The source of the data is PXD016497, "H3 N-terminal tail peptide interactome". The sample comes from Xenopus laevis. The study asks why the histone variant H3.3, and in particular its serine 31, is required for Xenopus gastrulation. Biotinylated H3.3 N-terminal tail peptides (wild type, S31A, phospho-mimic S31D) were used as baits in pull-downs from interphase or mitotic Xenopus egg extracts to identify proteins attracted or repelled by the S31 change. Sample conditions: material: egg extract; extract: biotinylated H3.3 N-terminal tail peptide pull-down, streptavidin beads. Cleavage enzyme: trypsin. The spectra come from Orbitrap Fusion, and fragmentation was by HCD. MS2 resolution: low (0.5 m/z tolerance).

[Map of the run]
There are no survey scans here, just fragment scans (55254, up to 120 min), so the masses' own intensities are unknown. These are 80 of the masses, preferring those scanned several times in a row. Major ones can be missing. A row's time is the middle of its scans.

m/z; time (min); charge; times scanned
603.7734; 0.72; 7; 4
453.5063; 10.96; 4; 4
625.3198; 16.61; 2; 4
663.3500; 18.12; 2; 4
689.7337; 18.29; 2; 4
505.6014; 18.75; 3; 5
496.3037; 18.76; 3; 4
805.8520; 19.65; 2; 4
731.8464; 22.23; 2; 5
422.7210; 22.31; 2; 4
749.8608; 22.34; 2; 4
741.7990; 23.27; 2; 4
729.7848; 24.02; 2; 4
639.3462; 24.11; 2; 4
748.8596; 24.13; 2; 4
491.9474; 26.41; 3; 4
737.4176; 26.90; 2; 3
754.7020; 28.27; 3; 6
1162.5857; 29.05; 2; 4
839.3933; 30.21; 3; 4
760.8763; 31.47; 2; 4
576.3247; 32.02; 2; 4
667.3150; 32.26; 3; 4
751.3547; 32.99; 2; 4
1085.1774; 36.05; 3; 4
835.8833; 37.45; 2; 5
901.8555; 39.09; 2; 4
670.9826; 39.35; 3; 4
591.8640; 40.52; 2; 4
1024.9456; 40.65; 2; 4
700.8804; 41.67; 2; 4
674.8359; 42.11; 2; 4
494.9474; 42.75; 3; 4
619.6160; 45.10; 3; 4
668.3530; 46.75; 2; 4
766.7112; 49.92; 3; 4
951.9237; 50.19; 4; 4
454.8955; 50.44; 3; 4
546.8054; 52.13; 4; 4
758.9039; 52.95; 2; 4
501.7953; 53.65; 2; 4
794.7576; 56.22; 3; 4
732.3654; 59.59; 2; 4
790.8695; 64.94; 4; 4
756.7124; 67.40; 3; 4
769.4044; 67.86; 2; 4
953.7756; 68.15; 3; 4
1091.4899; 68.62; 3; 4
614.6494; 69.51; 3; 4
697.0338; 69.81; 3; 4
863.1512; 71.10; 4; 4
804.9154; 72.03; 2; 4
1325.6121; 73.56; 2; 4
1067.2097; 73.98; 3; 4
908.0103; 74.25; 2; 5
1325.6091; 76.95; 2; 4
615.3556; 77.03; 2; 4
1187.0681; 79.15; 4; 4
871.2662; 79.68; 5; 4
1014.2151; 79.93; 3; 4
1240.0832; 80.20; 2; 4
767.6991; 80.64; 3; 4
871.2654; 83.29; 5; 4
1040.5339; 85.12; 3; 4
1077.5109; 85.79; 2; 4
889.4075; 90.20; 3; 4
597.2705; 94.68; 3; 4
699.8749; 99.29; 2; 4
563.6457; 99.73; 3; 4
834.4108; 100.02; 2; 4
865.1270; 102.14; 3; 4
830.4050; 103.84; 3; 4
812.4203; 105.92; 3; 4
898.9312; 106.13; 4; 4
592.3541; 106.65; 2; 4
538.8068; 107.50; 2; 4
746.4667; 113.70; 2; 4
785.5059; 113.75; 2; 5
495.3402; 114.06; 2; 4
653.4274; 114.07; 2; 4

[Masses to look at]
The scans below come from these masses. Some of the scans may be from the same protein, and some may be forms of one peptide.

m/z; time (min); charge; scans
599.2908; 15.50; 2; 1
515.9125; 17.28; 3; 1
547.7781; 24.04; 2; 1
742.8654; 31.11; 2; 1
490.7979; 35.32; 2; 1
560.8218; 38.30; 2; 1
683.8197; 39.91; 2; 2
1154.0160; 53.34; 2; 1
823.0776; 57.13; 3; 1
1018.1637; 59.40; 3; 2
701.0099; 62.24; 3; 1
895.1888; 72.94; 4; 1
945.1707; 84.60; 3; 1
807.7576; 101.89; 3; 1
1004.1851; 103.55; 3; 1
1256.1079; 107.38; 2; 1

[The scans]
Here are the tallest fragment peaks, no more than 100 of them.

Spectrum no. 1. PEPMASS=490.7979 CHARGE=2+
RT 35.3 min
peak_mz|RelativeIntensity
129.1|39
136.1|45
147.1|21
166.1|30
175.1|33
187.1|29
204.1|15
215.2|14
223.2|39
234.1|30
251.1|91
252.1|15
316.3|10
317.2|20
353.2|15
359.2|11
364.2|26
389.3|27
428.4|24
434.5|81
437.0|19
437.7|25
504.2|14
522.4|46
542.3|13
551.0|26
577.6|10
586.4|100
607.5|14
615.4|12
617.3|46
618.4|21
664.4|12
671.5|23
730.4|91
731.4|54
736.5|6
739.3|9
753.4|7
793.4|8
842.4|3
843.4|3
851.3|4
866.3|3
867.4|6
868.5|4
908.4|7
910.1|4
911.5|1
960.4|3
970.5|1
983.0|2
Shortlist:
1) LHLIDTLR, strong, 95%
From: 26S proteasome non-ATPase regulatory subunit 12 (Psmd12, Q7ZTL2)
Identified fragments:
b2: 251.1
y6: 730.4
y7^2+: 434.5
y6 M+1: 731.4
y5: 617.3
a2: 223.2
y1: 175.1
b2-NH3: 234.1
y3: 389.3
b3: 364.2
y5 M+1: 618.4
y4: 504.2
y7: 867.4

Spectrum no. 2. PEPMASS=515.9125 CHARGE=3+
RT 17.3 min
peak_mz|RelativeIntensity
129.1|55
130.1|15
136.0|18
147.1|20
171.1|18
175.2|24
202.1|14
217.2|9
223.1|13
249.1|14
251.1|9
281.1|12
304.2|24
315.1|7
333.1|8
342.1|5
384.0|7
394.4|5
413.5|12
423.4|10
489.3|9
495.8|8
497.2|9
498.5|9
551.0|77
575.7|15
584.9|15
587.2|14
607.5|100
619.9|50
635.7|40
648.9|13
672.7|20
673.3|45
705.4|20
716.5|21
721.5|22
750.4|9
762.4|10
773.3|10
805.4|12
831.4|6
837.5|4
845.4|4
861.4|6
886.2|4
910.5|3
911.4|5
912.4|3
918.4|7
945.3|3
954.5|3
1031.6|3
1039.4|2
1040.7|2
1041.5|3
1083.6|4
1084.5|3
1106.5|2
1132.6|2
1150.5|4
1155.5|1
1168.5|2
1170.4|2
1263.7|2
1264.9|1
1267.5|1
Shortlist:
1) NSMIGNRWGPEER, very strong, 99%
From: Galectin (lgals3.L, Q7ZSY1)
Identified fragments:
y10^2+: 607.5
y9^2+: 551.0
y11^2+: 673.3
y1: 175.2
y2: 304.2
y12^2+: 716.5
y5: 587.2
b2: 202.1
y6 or b7: 773.3
y3^2+: 217.2
b3: 333.1
b3-H2O: 315.1
y7-H2O: 911.4
y7-H2O M+1: 912.4

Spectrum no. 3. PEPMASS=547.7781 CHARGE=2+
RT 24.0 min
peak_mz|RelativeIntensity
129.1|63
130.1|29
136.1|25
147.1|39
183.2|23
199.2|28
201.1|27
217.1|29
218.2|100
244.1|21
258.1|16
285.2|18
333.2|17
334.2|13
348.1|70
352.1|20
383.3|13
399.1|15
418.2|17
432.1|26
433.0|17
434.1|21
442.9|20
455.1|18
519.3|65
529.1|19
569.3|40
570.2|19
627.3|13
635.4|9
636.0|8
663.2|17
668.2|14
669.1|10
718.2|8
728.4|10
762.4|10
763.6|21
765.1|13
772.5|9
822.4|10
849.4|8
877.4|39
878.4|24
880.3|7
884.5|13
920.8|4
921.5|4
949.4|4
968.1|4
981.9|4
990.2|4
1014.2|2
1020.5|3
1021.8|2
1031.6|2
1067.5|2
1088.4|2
Shortlist:
1) [-17.0265]-QVSEVHVDAK, very strong, 99%
From: DJ-1/PfpI domain-containing protein (XELAEV_18038698mg, A0A974C6H4)
Identified fragments:
y2: 218.2
y1-H2O: 129.1
y5: 569.3
y1: 147.1
b8: 877.4
y2-NH3: 201.1
y4: 432.1
b8 M+1: 878.4
a2: 183.2
y8^2+: 442.9
y5 M+1: 570.2
y5^2+: 285.2
y3: 333.2
b6: 663.2
a4 or y7^2+: 399.1
y6: 668.2
y8: 884.5
b7: 762.4

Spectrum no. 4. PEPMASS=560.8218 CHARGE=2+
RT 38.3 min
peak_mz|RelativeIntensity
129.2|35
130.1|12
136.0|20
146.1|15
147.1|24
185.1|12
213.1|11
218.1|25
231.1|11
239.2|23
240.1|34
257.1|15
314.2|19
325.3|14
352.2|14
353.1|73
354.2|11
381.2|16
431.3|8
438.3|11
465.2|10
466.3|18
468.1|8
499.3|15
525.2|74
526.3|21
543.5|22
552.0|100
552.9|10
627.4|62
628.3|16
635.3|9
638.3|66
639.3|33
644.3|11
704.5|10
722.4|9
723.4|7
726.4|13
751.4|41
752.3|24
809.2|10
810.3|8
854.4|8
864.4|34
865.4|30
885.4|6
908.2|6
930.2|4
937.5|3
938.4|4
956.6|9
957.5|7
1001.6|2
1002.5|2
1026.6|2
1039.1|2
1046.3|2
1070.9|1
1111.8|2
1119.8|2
Shortlist:
1) QQLLIGSYAK, very strong, 99%
From: T-complex protein 1 subunit eta (LOC495278, Q7ZYP8)
Identified fragments:
p-H2O^2+: 552.0
y5: 525.2
b3-NH3: 353.1
y6: 638.3
y7: 751.4
y8: 864.4
b2-NH3: 240.1
y6 M+1: 639.3
y2: 218.1
y7 M+1: 752.3
y1: 147.1
b2-H2O: 239.2
y5 M+1: 526.3
imm. Y: 136.0
b4-NH3: 466.3
y3: 381.2
b2: 257.1
b3-H2O: 352.2
b3-NH3 M+1: 354.2
b4-H2O: 465.2
b7-H2O: 722.4
b6-H2O: 635.3
y4: 468.1
b8-H2O: 885.4

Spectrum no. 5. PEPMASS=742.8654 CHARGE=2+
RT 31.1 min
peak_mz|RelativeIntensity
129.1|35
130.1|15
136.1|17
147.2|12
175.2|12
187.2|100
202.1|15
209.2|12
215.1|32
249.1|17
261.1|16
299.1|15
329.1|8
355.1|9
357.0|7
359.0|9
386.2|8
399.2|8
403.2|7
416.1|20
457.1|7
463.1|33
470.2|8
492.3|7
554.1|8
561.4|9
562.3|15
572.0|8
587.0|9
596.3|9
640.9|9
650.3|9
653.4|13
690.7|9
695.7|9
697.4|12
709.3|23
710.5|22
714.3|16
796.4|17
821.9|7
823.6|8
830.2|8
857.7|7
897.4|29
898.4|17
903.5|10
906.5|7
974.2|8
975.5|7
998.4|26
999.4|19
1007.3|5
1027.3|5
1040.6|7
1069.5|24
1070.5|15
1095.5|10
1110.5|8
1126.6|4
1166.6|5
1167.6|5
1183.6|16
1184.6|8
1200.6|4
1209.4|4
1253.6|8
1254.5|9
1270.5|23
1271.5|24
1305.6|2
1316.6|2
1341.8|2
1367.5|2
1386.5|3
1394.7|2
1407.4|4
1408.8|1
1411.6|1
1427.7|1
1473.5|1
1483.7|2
Shortlist:
1) TLSNATTSFVSDNK, very strong, 99%
From: Uncharacterized protein LOC779237 isoform X1 (cyria.S, A0A8J0VE25)
Identified fragments:
a2: 187.2
y1-H2O: 129.1
y4: 463.1
b2: 215.1
y8: 897.4
y9: 998.4
y10: 1069.5
y12: 1270.5
y6: 709.3
b4: 416.1
y9 M+1: 999.4
y7: 796.4
y8 M+1: 898.4
y2: 261.1
y11: 1183.6
y10 M+1: 1070.5
y5: 562.3
y1: 147.2
b4-NH3: 399.2
y11 M+1: 1184.6
b5-NH3: 470.2
y12-NH3: 1253.6
b9-NH3: 906.5
y11-NH3: 1166.6

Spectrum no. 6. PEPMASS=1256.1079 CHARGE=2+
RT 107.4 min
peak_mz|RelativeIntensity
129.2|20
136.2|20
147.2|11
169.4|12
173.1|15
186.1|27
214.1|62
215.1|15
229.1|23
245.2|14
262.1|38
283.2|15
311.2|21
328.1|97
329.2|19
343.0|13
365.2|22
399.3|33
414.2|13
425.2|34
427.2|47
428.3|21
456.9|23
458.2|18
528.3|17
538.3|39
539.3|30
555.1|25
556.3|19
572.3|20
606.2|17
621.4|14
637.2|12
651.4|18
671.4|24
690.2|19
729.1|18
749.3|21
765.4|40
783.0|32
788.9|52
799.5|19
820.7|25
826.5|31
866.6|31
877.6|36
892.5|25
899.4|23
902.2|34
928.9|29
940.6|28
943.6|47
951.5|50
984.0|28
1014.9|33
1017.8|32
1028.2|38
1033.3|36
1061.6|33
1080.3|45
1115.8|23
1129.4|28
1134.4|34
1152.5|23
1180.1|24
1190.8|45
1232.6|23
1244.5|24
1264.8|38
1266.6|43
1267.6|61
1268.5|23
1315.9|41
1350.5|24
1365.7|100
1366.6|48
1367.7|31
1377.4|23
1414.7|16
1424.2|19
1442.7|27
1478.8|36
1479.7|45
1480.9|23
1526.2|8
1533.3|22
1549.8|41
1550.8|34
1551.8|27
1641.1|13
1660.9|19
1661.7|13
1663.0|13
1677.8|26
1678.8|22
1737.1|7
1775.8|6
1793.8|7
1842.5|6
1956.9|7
Shortlist:
1) VNNVEDYQAIVDAEWNILYDK, very strong, 99%
From: T-complex protein 1 subunit eta (LOC495278, Q7ZYP8)
Identified fragments:
y11: 1365.7
b3: 328.1
b2: 214.1
y7: 951.5
y11 M+1: 1366.6
b4: 427.2
y10: 1266.6
y13: 1549.8
y6: 765.4
y4: 538.3
y2: 262.1
b9: 1033.3
y12: 1478.8
y3: 425.2
y13 M+1: 1550.8
a2: 186.1
y14: 1677.8
b6: 671.4
y14 M+1: 1678.8
b3-NH3: 311.2
imm. Y: 136.2
y1-H2O: 129.2
y14-NH3: 1660.9
b5: 556.3
y5: 651.4
a5: 528.3
y14-NH3 M+1: 1661.7
y1: 147.2
b17-NH3: 1956.9

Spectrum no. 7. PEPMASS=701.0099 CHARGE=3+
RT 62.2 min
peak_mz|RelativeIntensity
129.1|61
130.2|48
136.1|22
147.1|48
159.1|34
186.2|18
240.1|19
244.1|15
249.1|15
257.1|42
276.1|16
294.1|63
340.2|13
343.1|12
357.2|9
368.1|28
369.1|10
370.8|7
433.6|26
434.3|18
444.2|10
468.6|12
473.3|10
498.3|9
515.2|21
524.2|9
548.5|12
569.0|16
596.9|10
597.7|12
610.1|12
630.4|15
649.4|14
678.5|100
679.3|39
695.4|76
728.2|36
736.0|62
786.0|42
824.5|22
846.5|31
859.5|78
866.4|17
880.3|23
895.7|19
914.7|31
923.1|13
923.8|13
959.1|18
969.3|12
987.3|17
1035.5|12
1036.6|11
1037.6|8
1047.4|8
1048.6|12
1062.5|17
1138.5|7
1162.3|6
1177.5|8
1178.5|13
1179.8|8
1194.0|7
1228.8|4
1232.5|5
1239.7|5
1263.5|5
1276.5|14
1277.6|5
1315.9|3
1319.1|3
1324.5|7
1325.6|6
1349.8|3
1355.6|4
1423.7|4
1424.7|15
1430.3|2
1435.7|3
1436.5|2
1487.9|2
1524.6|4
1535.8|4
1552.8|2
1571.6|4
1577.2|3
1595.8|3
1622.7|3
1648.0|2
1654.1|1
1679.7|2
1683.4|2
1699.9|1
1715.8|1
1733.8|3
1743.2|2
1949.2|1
Shortlist:
1) QGAQFVDYRPESGSWVFK, very strong, 99%
From: Nuclear pore complex protein Nup98-Nup96 (nup98l.L, A0A8J1MAR3)
Identified fragments:
y11^2+: 678.5
p-H2O^3+: 695.4
y2: 294.1
y12^2+: 736.0
y1-H2O: 129.1
y1: 147.1
b3: 257.1
imm. W: 159.1
b4-NH3: 368.1
imm. Y: 136.1
b5-NH3: 515.2
b16-H2O^2+: 895.7
b3-NH3: 240.1
b2: 186.2
y17^2+: 987.3
y2-H2O: 276.1
y5-NH3: 649.4
y15^2+: 923.1
b17-H2O^2+ or b17-NH3^2+: 969.3
b4-NH3 M+1: 369.1
y10^2+: 596.9
a4: 357.2
b9-H2O^2+ or y13^3+: 524.2
b9-H2O: 1047.4
b10: 1162.3
y11: 1355.6
b13: 1435.7
y13-NH3: 1552.8
b13 M+1: 1436.5

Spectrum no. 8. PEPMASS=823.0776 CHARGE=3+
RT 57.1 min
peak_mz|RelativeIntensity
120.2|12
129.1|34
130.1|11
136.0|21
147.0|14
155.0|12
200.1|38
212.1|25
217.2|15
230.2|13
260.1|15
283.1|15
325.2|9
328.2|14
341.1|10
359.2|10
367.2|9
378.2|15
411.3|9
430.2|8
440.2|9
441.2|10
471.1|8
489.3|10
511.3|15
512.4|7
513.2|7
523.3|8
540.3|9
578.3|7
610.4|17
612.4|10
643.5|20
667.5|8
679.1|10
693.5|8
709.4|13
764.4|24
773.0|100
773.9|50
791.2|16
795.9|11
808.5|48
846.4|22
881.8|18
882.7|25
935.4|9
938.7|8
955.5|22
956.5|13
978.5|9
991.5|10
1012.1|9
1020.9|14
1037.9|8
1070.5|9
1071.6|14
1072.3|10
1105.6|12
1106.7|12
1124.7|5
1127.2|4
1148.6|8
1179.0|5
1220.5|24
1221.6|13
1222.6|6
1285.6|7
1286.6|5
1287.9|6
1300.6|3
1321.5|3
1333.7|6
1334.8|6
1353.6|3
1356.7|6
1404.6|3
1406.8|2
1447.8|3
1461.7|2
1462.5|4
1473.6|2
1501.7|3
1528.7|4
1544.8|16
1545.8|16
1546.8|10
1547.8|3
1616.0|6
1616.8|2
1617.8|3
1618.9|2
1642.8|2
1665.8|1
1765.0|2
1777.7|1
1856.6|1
Shortlist:
1) AGAQTEFFAPNIDQMHVVNHIK, very strong, 99%
From: DJ-1/PfpI domain-containing protein (XELAEV_18038698mg, A0A974C6H4)
Identified fragments:
y13^2+: 773.0
y14^2+: 808.5
b3: 200.1
b2: 129.1
y10: 1220.5
y16^2+: 955.5
y7: 846.4
y15^2+: 881.8
y5: 610.4
y13: 1544.8
y13 M+1: 1545.8
y4: 511.3
y2: 260.1
b4: 328.2
y1: 147.0
y10 M+1: 1221.6
y6: 709.4
y9: 1105.6
y8^2+: 489.3
b5-H2O: 411.3
b6-H2O: 540.3
y18^2+: 1070.5
y11^2+: 667.5
y14: 1616.0
y11: 1333.7
y11 M+1: 1334.8
y12: 1447.8
y14 M+1: 1616.8
b14-NH3: 1473.6

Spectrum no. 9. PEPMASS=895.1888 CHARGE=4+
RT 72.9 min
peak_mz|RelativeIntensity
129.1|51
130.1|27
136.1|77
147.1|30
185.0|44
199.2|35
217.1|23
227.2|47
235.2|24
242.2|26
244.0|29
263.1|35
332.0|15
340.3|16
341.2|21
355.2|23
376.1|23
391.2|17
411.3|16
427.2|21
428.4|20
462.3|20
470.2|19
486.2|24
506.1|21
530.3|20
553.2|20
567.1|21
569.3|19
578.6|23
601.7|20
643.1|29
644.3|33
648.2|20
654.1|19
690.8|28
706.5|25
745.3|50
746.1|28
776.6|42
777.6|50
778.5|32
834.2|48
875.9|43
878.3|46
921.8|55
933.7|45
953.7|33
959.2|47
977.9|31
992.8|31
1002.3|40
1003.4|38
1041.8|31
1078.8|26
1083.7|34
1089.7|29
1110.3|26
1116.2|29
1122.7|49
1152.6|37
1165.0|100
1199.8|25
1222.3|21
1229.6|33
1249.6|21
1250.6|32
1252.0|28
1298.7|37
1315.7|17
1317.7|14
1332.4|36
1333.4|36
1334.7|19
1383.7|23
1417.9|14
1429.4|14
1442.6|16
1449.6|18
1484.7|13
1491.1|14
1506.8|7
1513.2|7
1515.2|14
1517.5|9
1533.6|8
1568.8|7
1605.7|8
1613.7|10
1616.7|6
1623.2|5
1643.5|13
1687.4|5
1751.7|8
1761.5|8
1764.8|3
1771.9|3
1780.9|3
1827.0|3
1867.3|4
Shortlist:
1) LLLASTSEVYGDPEVHPQSEEYWGHVN[+0.9840]PIGPR, very weak, 30%
2) LLLASTSEVYGDPEVHPQ[+0.9840]SEEYWGHVNPIGPR, very weak, 30%
3) LLLASTSEVYGDPEVHPQSEEYWGHVNPIGPR picked at isotope +1, very weak, 25%
From: UDP-glucuronic acid decarboxylase 1 (XELAEV_18012928mg, A0A974DNI6)
Identified fragments, taking the likeliest candidate:
y20^2+: 1165.0
imm. Y: 136.1
y24^3+: 921.8
b2: 227.2
y16^2+: 933.7
y17^2+: 1002.3
y23^2+: 1332.4
a2: 199.2
b12: 1249.6
y6: 654.1
b4: 411.3
b3: 340.3
y15-H2O: 1751.7
b28^2+: 1568.8
a17: 1780.9

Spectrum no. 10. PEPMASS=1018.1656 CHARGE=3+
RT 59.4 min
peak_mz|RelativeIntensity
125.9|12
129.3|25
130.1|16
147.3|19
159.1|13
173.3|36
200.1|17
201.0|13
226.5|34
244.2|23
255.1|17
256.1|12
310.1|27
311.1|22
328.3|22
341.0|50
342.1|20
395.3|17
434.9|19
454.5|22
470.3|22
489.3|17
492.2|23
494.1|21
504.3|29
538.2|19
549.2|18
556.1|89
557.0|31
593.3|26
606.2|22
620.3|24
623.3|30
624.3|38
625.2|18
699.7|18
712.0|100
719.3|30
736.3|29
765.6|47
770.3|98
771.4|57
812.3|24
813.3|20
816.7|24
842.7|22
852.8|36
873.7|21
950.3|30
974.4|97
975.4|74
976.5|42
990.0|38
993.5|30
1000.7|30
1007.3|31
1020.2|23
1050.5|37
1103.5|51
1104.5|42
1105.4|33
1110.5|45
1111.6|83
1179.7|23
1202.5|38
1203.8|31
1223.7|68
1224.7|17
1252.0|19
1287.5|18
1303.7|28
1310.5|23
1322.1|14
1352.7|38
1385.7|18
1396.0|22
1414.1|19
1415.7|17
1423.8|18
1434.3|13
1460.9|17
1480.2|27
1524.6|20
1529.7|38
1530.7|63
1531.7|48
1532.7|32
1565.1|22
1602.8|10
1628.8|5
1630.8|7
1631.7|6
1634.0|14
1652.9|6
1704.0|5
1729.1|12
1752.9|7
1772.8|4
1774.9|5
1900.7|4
Shortlist:
1) AVSHVEFPQDIQATPETVEPAAAATESEK, very strong, 99%
From: Microtubule-associated protein (XELAEV_18032736mg, A0A974HDC1)
Identified fragments:
b13^2+: 712.0
b7: 770.3
y10: 974.4
b11: 1223.7
b7 M+1: 771.4
y11: 1103.5
y15^2+: 765.6
b10: 1110.5
y11 M+1: 1104.5
y15: 1529.7
y12: 1202.5
b6: 623.3
y13: 1303.7
y5: 593.3
y4: 492.2
b5: 494.1
b11 M+1: 1224.7
b15-H2O: 1602.8
y16: 1630.8
y16 M+1: 1631.7

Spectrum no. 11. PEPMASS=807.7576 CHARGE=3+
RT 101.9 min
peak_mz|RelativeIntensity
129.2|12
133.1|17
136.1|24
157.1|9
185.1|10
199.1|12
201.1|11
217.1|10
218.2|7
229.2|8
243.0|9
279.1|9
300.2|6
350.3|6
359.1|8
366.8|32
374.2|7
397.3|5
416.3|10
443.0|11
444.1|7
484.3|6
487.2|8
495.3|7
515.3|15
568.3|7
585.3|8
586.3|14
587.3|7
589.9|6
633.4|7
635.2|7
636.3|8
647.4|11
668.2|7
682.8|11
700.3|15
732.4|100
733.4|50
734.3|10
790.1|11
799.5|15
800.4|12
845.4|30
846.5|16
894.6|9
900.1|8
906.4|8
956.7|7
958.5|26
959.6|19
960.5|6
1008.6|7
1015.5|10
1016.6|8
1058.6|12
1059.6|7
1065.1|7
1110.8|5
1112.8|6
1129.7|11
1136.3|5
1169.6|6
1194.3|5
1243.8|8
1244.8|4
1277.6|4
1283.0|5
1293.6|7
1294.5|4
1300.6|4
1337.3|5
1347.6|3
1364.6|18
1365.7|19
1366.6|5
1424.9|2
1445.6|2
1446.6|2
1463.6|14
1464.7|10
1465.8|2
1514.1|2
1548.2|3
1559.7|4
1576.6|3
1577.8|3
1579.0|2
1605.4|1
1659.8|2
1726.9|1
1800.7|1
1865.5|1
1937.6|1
Shortlist:
1) DLKDLDVSEYDAVIIPGGFGVAK, very strong, 99%
From: DJ-1/PfpI domain-containing protein (XELAEV_18038698mg, A0A974C6H4)
Identified fragments:
y8: 732.4
y8 M+1: 733.4
y8^2+: 366.8
y9 or b15^2+: 845.4
y10: 958.5
imm. Y: 136.1
y10 M+1: 959.6
b12 M+1: 1365.7
b12: 1364.6
b7: 799.5
b6: 700.3
b13: 1463.6
y1-H2O: 129.2
b12^2+: 682.8
b11^2+: 647.4
a2 or y2-NH3: 201.1
b13 M+1: 1464.7
b9: 1015.5
y13: 1243.8
b2: 229.2
b5: 585.3
y7: 635.2
y4: 374.2
b11: 1293.6
b5-NH3: 568.3
y3-NH3: 300.2
b10^2+: 589.9
y13 M+1: 1244.8
b14-NH3: 1559.7
b11 M+1: 1294.5
b12-NH3: 1347.6
b14: 1576.6
b14 M+1: 1577.8

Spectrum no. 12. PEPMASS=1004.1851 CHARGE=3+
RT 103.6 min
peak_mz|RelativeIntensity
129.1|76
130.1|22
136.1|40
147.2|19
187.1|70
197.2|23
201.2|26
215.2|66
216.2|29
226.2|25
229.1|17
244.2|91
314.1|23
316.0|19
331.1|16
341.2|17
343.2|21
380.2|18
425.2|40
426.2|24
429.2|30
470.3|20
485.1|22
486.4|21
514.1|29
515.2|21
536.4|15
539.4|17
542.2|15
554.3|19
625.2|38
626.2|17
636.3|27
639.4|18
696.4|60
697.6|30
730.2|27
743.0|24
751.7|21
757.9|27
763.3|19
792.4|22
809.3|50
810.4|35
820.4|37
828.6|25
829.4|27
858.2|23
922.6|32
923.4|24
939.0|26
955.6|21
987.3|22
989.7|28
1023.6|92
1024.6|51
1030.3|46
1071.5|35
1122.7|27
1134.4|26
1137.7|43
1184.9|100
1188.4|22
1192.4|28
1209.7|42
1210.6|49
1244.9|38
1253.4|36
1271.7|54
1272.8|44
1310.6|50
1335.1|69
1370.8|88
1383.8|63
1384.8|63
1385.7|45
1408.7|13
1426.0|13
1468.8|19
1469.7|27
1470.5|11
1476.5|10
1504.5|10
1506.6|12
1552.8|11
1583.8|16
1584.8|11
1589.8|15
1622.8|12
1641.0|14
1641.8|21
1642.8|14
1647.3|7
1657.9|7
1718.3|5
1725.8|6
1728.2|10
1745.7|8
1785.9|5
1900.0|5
Shortlist:
1) TLVDIAKSQDAEVGDGTTSVTLLAAEFMK, very strong, 99%
From: T-complex protein 1 subunit eta (LOC495278, Q7ZYP8)
Identified fragments:
b24-H2O^2+: 1184.9
y9: 1023.6
b13: 1370.8
y1-H2O: 129.1
a2: 187.1
b2: 215.2
y6: 696.4
b12: 1271.7
y9 M+1: 1024.6
y12: 1310.6
y7: 809.3
b12 M+1: 1272.8
y11: 1209.7
y3: 425.2
y5: 625.2
b10: 1071.5
y8: 922.6
y6 M+1: 697.6
b4: 429.2
b12^2+: 636.3
y10: 1122.7
b8: 828.6
y8 M+1: 923.4
b3: 314.1
b2-H2O: 197.2
y7-NH3 or y15^2+: 792.4
y4: 554.3
y1: 147.2
y14: 1468.8
y5 M+1: 626.2
y15: 1583.8
b10^2+: 536.4
b5: 542.2
y16-H2O: 1622.8
y15 M+1: 1584.8

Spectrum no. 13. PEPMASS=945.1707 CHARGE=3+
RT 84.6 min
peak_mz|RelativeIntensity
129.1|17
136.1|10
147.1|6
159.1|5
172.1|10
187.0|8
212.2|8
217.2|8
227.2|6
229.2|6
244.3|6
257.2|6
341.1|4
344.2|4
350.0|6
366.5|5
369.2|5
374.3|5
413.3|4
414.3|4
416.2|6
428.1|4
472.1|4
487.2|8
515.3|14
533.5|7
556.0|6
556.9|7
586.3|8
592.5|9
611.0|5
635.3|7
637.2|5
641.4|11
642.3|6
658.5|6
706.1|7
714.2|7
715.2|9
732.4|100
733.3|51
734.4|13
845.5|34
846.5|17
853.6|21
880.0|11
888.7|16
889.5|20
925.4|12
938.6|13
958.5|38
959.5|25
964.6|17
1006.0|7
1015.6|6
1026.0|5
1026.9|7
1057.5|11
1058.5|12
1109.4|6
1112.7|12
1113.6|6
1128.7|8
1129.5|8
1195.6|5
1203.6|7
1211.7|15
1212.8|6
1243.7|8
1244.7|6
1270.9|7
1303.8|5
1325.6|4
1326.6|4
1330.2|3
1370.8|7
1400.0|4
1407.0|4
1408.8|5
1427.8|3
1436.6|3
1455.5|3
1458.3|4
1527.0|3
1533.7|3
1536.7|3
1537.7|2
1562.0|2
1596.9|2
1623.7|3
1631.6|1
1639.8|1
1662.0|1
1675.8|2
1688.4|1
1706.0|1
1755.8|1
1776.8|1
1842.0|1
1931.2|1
Against scan 11, the neutral mass is about 412.24 Da heavier. Recurring here: that scan's y4, y7, y8, y10 and y13. Shifted by that mass, divided by the ion's charge: scan 11's b2 to 641.4 (b6 here), b6 to 1112.7 (b10 here), b7 to 1211.7 (b11 here), b9 to 1427.8 (b13 here), b11^2+ to 853.6 (b15^2+ here).
Shortlist:
1) GNIKDLKDLDVSEYDAVIIPGGFGVAK, very strong, 99%
From: DJ-1/PfpI domain-containing protein (XELAEV_18038698mg, A0A974C6H4)
Identified fragments:
y8: 732.4
y8 M+1: 733.3
y10: 958.5
y9: 845.5
y10 M+1: 959.5
b15^2+: 853.6
y1-H2O: 129.1
y9 M+1: 846.5
b11: 1211.7
b17^2+: 938.6
b10: 1112.7
b6: 641.4
y11: 1057.5
b16-H2O^2+: 880.0
imm. Y: 136.1
b2: 172.1
y12: 1128.7
y13: 1243.7
b10^2+: 556.9
y7: 635.3
a3: 257.2
b10 M+1: 1113.6
b6 M+1: 642.3
y13 M+1: 1244.7
b11 M+1: 1212.8
y1: 147.1
y3^2+: 159.1
y4: 374.3
b4: 413.3
b13: 1427.8
b16: 1776.8

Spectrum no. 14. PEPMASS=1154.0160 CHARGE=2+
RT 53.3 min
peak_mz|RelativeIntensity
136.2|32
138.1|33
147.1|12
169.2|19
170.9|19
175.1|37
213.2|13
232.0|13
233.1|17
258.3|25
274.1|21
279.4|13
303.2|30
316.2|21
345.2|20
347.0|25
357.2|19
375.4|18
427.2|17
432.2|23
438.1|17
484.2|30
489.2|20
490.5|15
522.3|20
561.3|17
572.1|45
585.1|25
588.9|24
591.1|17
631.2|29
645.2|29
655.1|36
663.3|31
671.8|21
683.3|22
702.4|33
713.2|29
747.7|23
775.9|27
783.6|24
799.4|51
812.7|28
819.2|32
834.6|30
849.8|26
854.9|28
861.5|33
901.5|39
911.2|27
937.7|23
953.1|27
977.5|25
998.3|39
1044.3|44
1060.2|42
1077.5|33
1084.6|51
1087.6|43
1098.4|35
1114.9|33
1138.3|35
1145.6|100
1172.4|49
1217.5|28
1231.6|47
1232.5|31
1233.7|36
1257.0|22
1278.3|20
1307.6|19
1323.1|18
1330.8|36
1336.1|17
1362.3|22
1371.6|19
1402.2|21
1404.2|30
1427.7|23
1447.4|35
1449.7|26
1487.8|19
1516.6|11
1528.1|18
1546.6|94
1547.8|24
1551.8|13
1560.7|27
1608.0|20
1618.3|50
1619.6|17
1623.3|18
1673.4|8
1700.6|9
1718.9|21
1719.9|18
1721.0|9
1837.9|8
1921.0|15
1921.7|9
Shortlist:
1) EGSLDSTATDVFSYSEEGEKR, very strong, 99%
From: 26S proteasome non-ATPase regulatory subunit 12 (Psmd12, Q7ZTL2)
Identified fragments:
y13: 1546.6
y9: 1084.6
y10: 1231.6
y1: 175.1
y11: 1330.8
imm. Y: 136.2
y10 M+1: 1232.5
y7 or a9: 834.6
b5-H2O: 484.2
y2: 303.2
b15: 1560.7
b10: 977.5
y13 M+1: 1547.8
y12-H2O: 1427.7
y3: 432.2
y15: 1718.9
b3: 274.1
y4: 489.2
b2-H2O: 169.2
y15 M+1: 1719.9
a6: 561.3
y17: 1921.0

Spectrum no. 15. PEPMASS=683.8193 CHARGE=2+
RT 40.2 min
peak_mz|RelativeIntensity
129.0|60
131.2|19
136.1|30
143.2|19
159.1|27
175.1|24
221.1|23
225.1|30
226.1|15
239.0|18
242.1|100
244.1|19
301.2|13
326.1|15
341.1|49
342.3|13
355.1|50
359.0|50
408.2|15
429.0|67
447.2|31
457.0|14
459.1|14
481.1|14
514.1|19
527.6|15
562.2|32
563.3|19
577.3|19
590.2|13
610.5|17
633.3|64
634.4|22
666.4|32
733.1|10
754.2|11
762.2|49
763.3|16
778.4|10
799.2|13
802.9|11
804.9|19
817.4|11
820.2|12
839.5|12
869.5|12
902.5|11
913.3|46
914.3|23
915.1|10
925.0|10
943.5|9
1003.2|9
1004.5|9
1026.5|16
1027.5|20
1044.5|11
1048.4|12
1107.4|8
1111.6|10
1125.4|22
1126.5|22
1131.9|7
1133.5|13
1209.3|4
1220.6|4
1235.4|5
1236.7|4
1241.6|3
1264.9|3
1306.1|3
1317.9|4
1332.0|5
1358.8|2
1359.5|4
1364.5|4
Shortlist:
1) IQVLC[+47.9847]EADHYK, strong, 90%
From: Galectin (lgals3.L, Q7ZSY1)
Identified fragments:
b2: 242.1
y5: 633.3
y1-H2O: 129.0
y6: 762.2
b3: 341.1
y7: 913.3
y4: 562.2
y3: 447.2
imm. Y: 136.1
b2-NH3: 225.1
y7 M+1: 914.3
y9: 1125.4
y5 M+1: 634.4
a5: 577.3
y6 M+1: 763.3
y7^2+: 457.0
y9-H2O: 1107.4
y10-H2O: 1235.4
b10: 1220.6

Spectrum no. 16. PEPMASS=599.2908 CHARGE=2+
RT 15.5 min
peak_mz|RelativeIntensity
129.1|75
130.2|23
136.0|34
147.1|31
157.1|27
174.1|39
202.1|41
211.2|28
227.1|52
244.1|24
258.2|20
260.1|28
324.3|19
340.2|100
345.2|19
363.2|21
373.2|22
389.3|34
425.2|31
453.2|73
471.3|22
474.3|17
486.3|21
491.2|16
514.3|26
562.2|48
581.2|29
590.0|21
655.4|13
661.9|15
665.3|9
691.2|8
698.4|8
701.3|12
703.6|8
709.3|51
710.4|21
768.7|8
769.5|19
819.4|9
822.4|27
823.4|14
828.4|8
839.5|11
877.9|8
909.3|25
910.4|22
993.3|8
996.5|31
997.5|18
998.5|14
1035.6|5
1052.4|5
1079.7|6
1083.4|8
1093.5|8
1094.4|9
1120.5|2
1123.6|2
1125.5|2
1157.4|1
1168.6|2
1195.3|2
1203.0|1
Shortlist:
1) NSSSLFAQESK, very strong, 99%
From: Nuclear pore complex protein Nup98-Nup96 (nup98l.L, A0A8J1MAR3)
Identified fragments:
y1-H2O: 129.1
y6: 709.3
y5: 562.2
b2: 202.1
a2: 174.1
y1: 147.1
y9: 996.5
y7: 822.4
y8: 909.3
b5-H2O: 471.3
y3: 363.2
y6 M+1: 710.4
y3-H2O: 345.2
y9 M+1: 997.5
y4: 491.2
y7 M+1: 823.4
y10: 1083.4

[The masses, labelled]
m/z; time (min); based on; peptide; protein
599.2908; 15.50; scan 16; NSSSLFAQESK; nup98l.L
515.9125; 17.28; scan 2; NSMIGNRWGPEER; lgals3.L
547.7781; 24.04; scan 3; [-17.0265]-QVSEVHVDAK; DJ-1/PfpI domain-containing protein (A0A974C6H4)
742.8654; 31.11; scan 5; TLSNATTSFVSDNK; cyria.S
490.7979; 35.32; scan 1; LHLIDTLR; Psmd12
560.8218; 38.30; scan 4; QQLLIGSYAK; T-complex protein 1 subunit eta (Q7ZYP8)
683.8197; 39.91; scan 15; IQVLC[+47.9847]EADHYK; lgals3.L
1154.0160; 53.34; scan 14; EGSLDSTATDVFSYSEEGEKR; Psmd12
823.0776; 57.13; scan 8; AGAQTEFFAPNIDQMHVVNHIK; DJ-1/PfpI domain-containing protein (A0A974C6H4)
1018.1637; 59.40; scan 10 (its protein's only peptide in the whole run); AVSHVEFPQDIQATPETVEPAAAATESEK; Microtubule-associated protein (A0A974HDC1) (rests on one peptide)
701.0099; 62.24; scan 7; QGAQFVDYRPESGSWVFK; nup98l.L
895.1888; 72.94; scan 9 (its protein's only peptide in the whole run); LLLASTSEVYGDPEVHPQSEEYWGHVN[+0.9840]PIGPR (modification uncertain); UDP-glucuronic acid decarboxylase 1 (A0A974DNI6) (rests on one peptide)
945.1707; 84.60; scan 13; GNIKDLKDLDVSEYDAVIIPGGFGVAK; DJ-1/PfpI domain-containing protein (A0A974C6H4)
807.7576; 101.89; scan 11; DLKDLDVSEYDAVIIPGGFGVAK; DJ-1/PfpI domain-containing protein (A0A974C6H4)
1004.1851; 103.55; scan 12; TLVDIAKSQDAEVGDGTTSVTLLAAEFMK; T-complex protein 1 subunit eta (Q7ZYP8)
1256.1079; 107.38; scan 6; VNNVEDYQAIVDAEWNILYDK; T-complex protein 1 subunit eta (Q7ZYP8)

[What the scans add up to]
- Scans 1 and 14: 2 peptides of 26S proteasome non-ATPase regulatory subunit 12 (Psmd12, Q7ZTL2). These scans cover residues 134-141 and 342-362 of its 468 residues.
- Scans 2 and 15: 2 peptides of Galectin (lgals3.L, Q7ZSY1). These scans cover residues 184-196 and 211-221 of its 261 residues.
- Scans 3, 8, 11 and 13: 4 peptides of DJ-1/PfpI domain-containing protein (XELAEV_18038698mg, A0A974C6H4). These scans cover residues 33-54, 74-100 and 182-191 of its 225 residues.
- Scans 4, 6 and 12: 3 peptides of T-complex protein 1 subunit eta (LOC495278, Q7ZYP8). These scans cover residues 96-124, 276-296 and 450-459 of its 561 residues.
- Scans 7 and 16: 2 peptides of Nuclear pore complex protein Nup98-Nup96 (nup98l.L, A0A8J1MAR3). These scans cover residues 609-619 and 844-861 of its 1793 residues.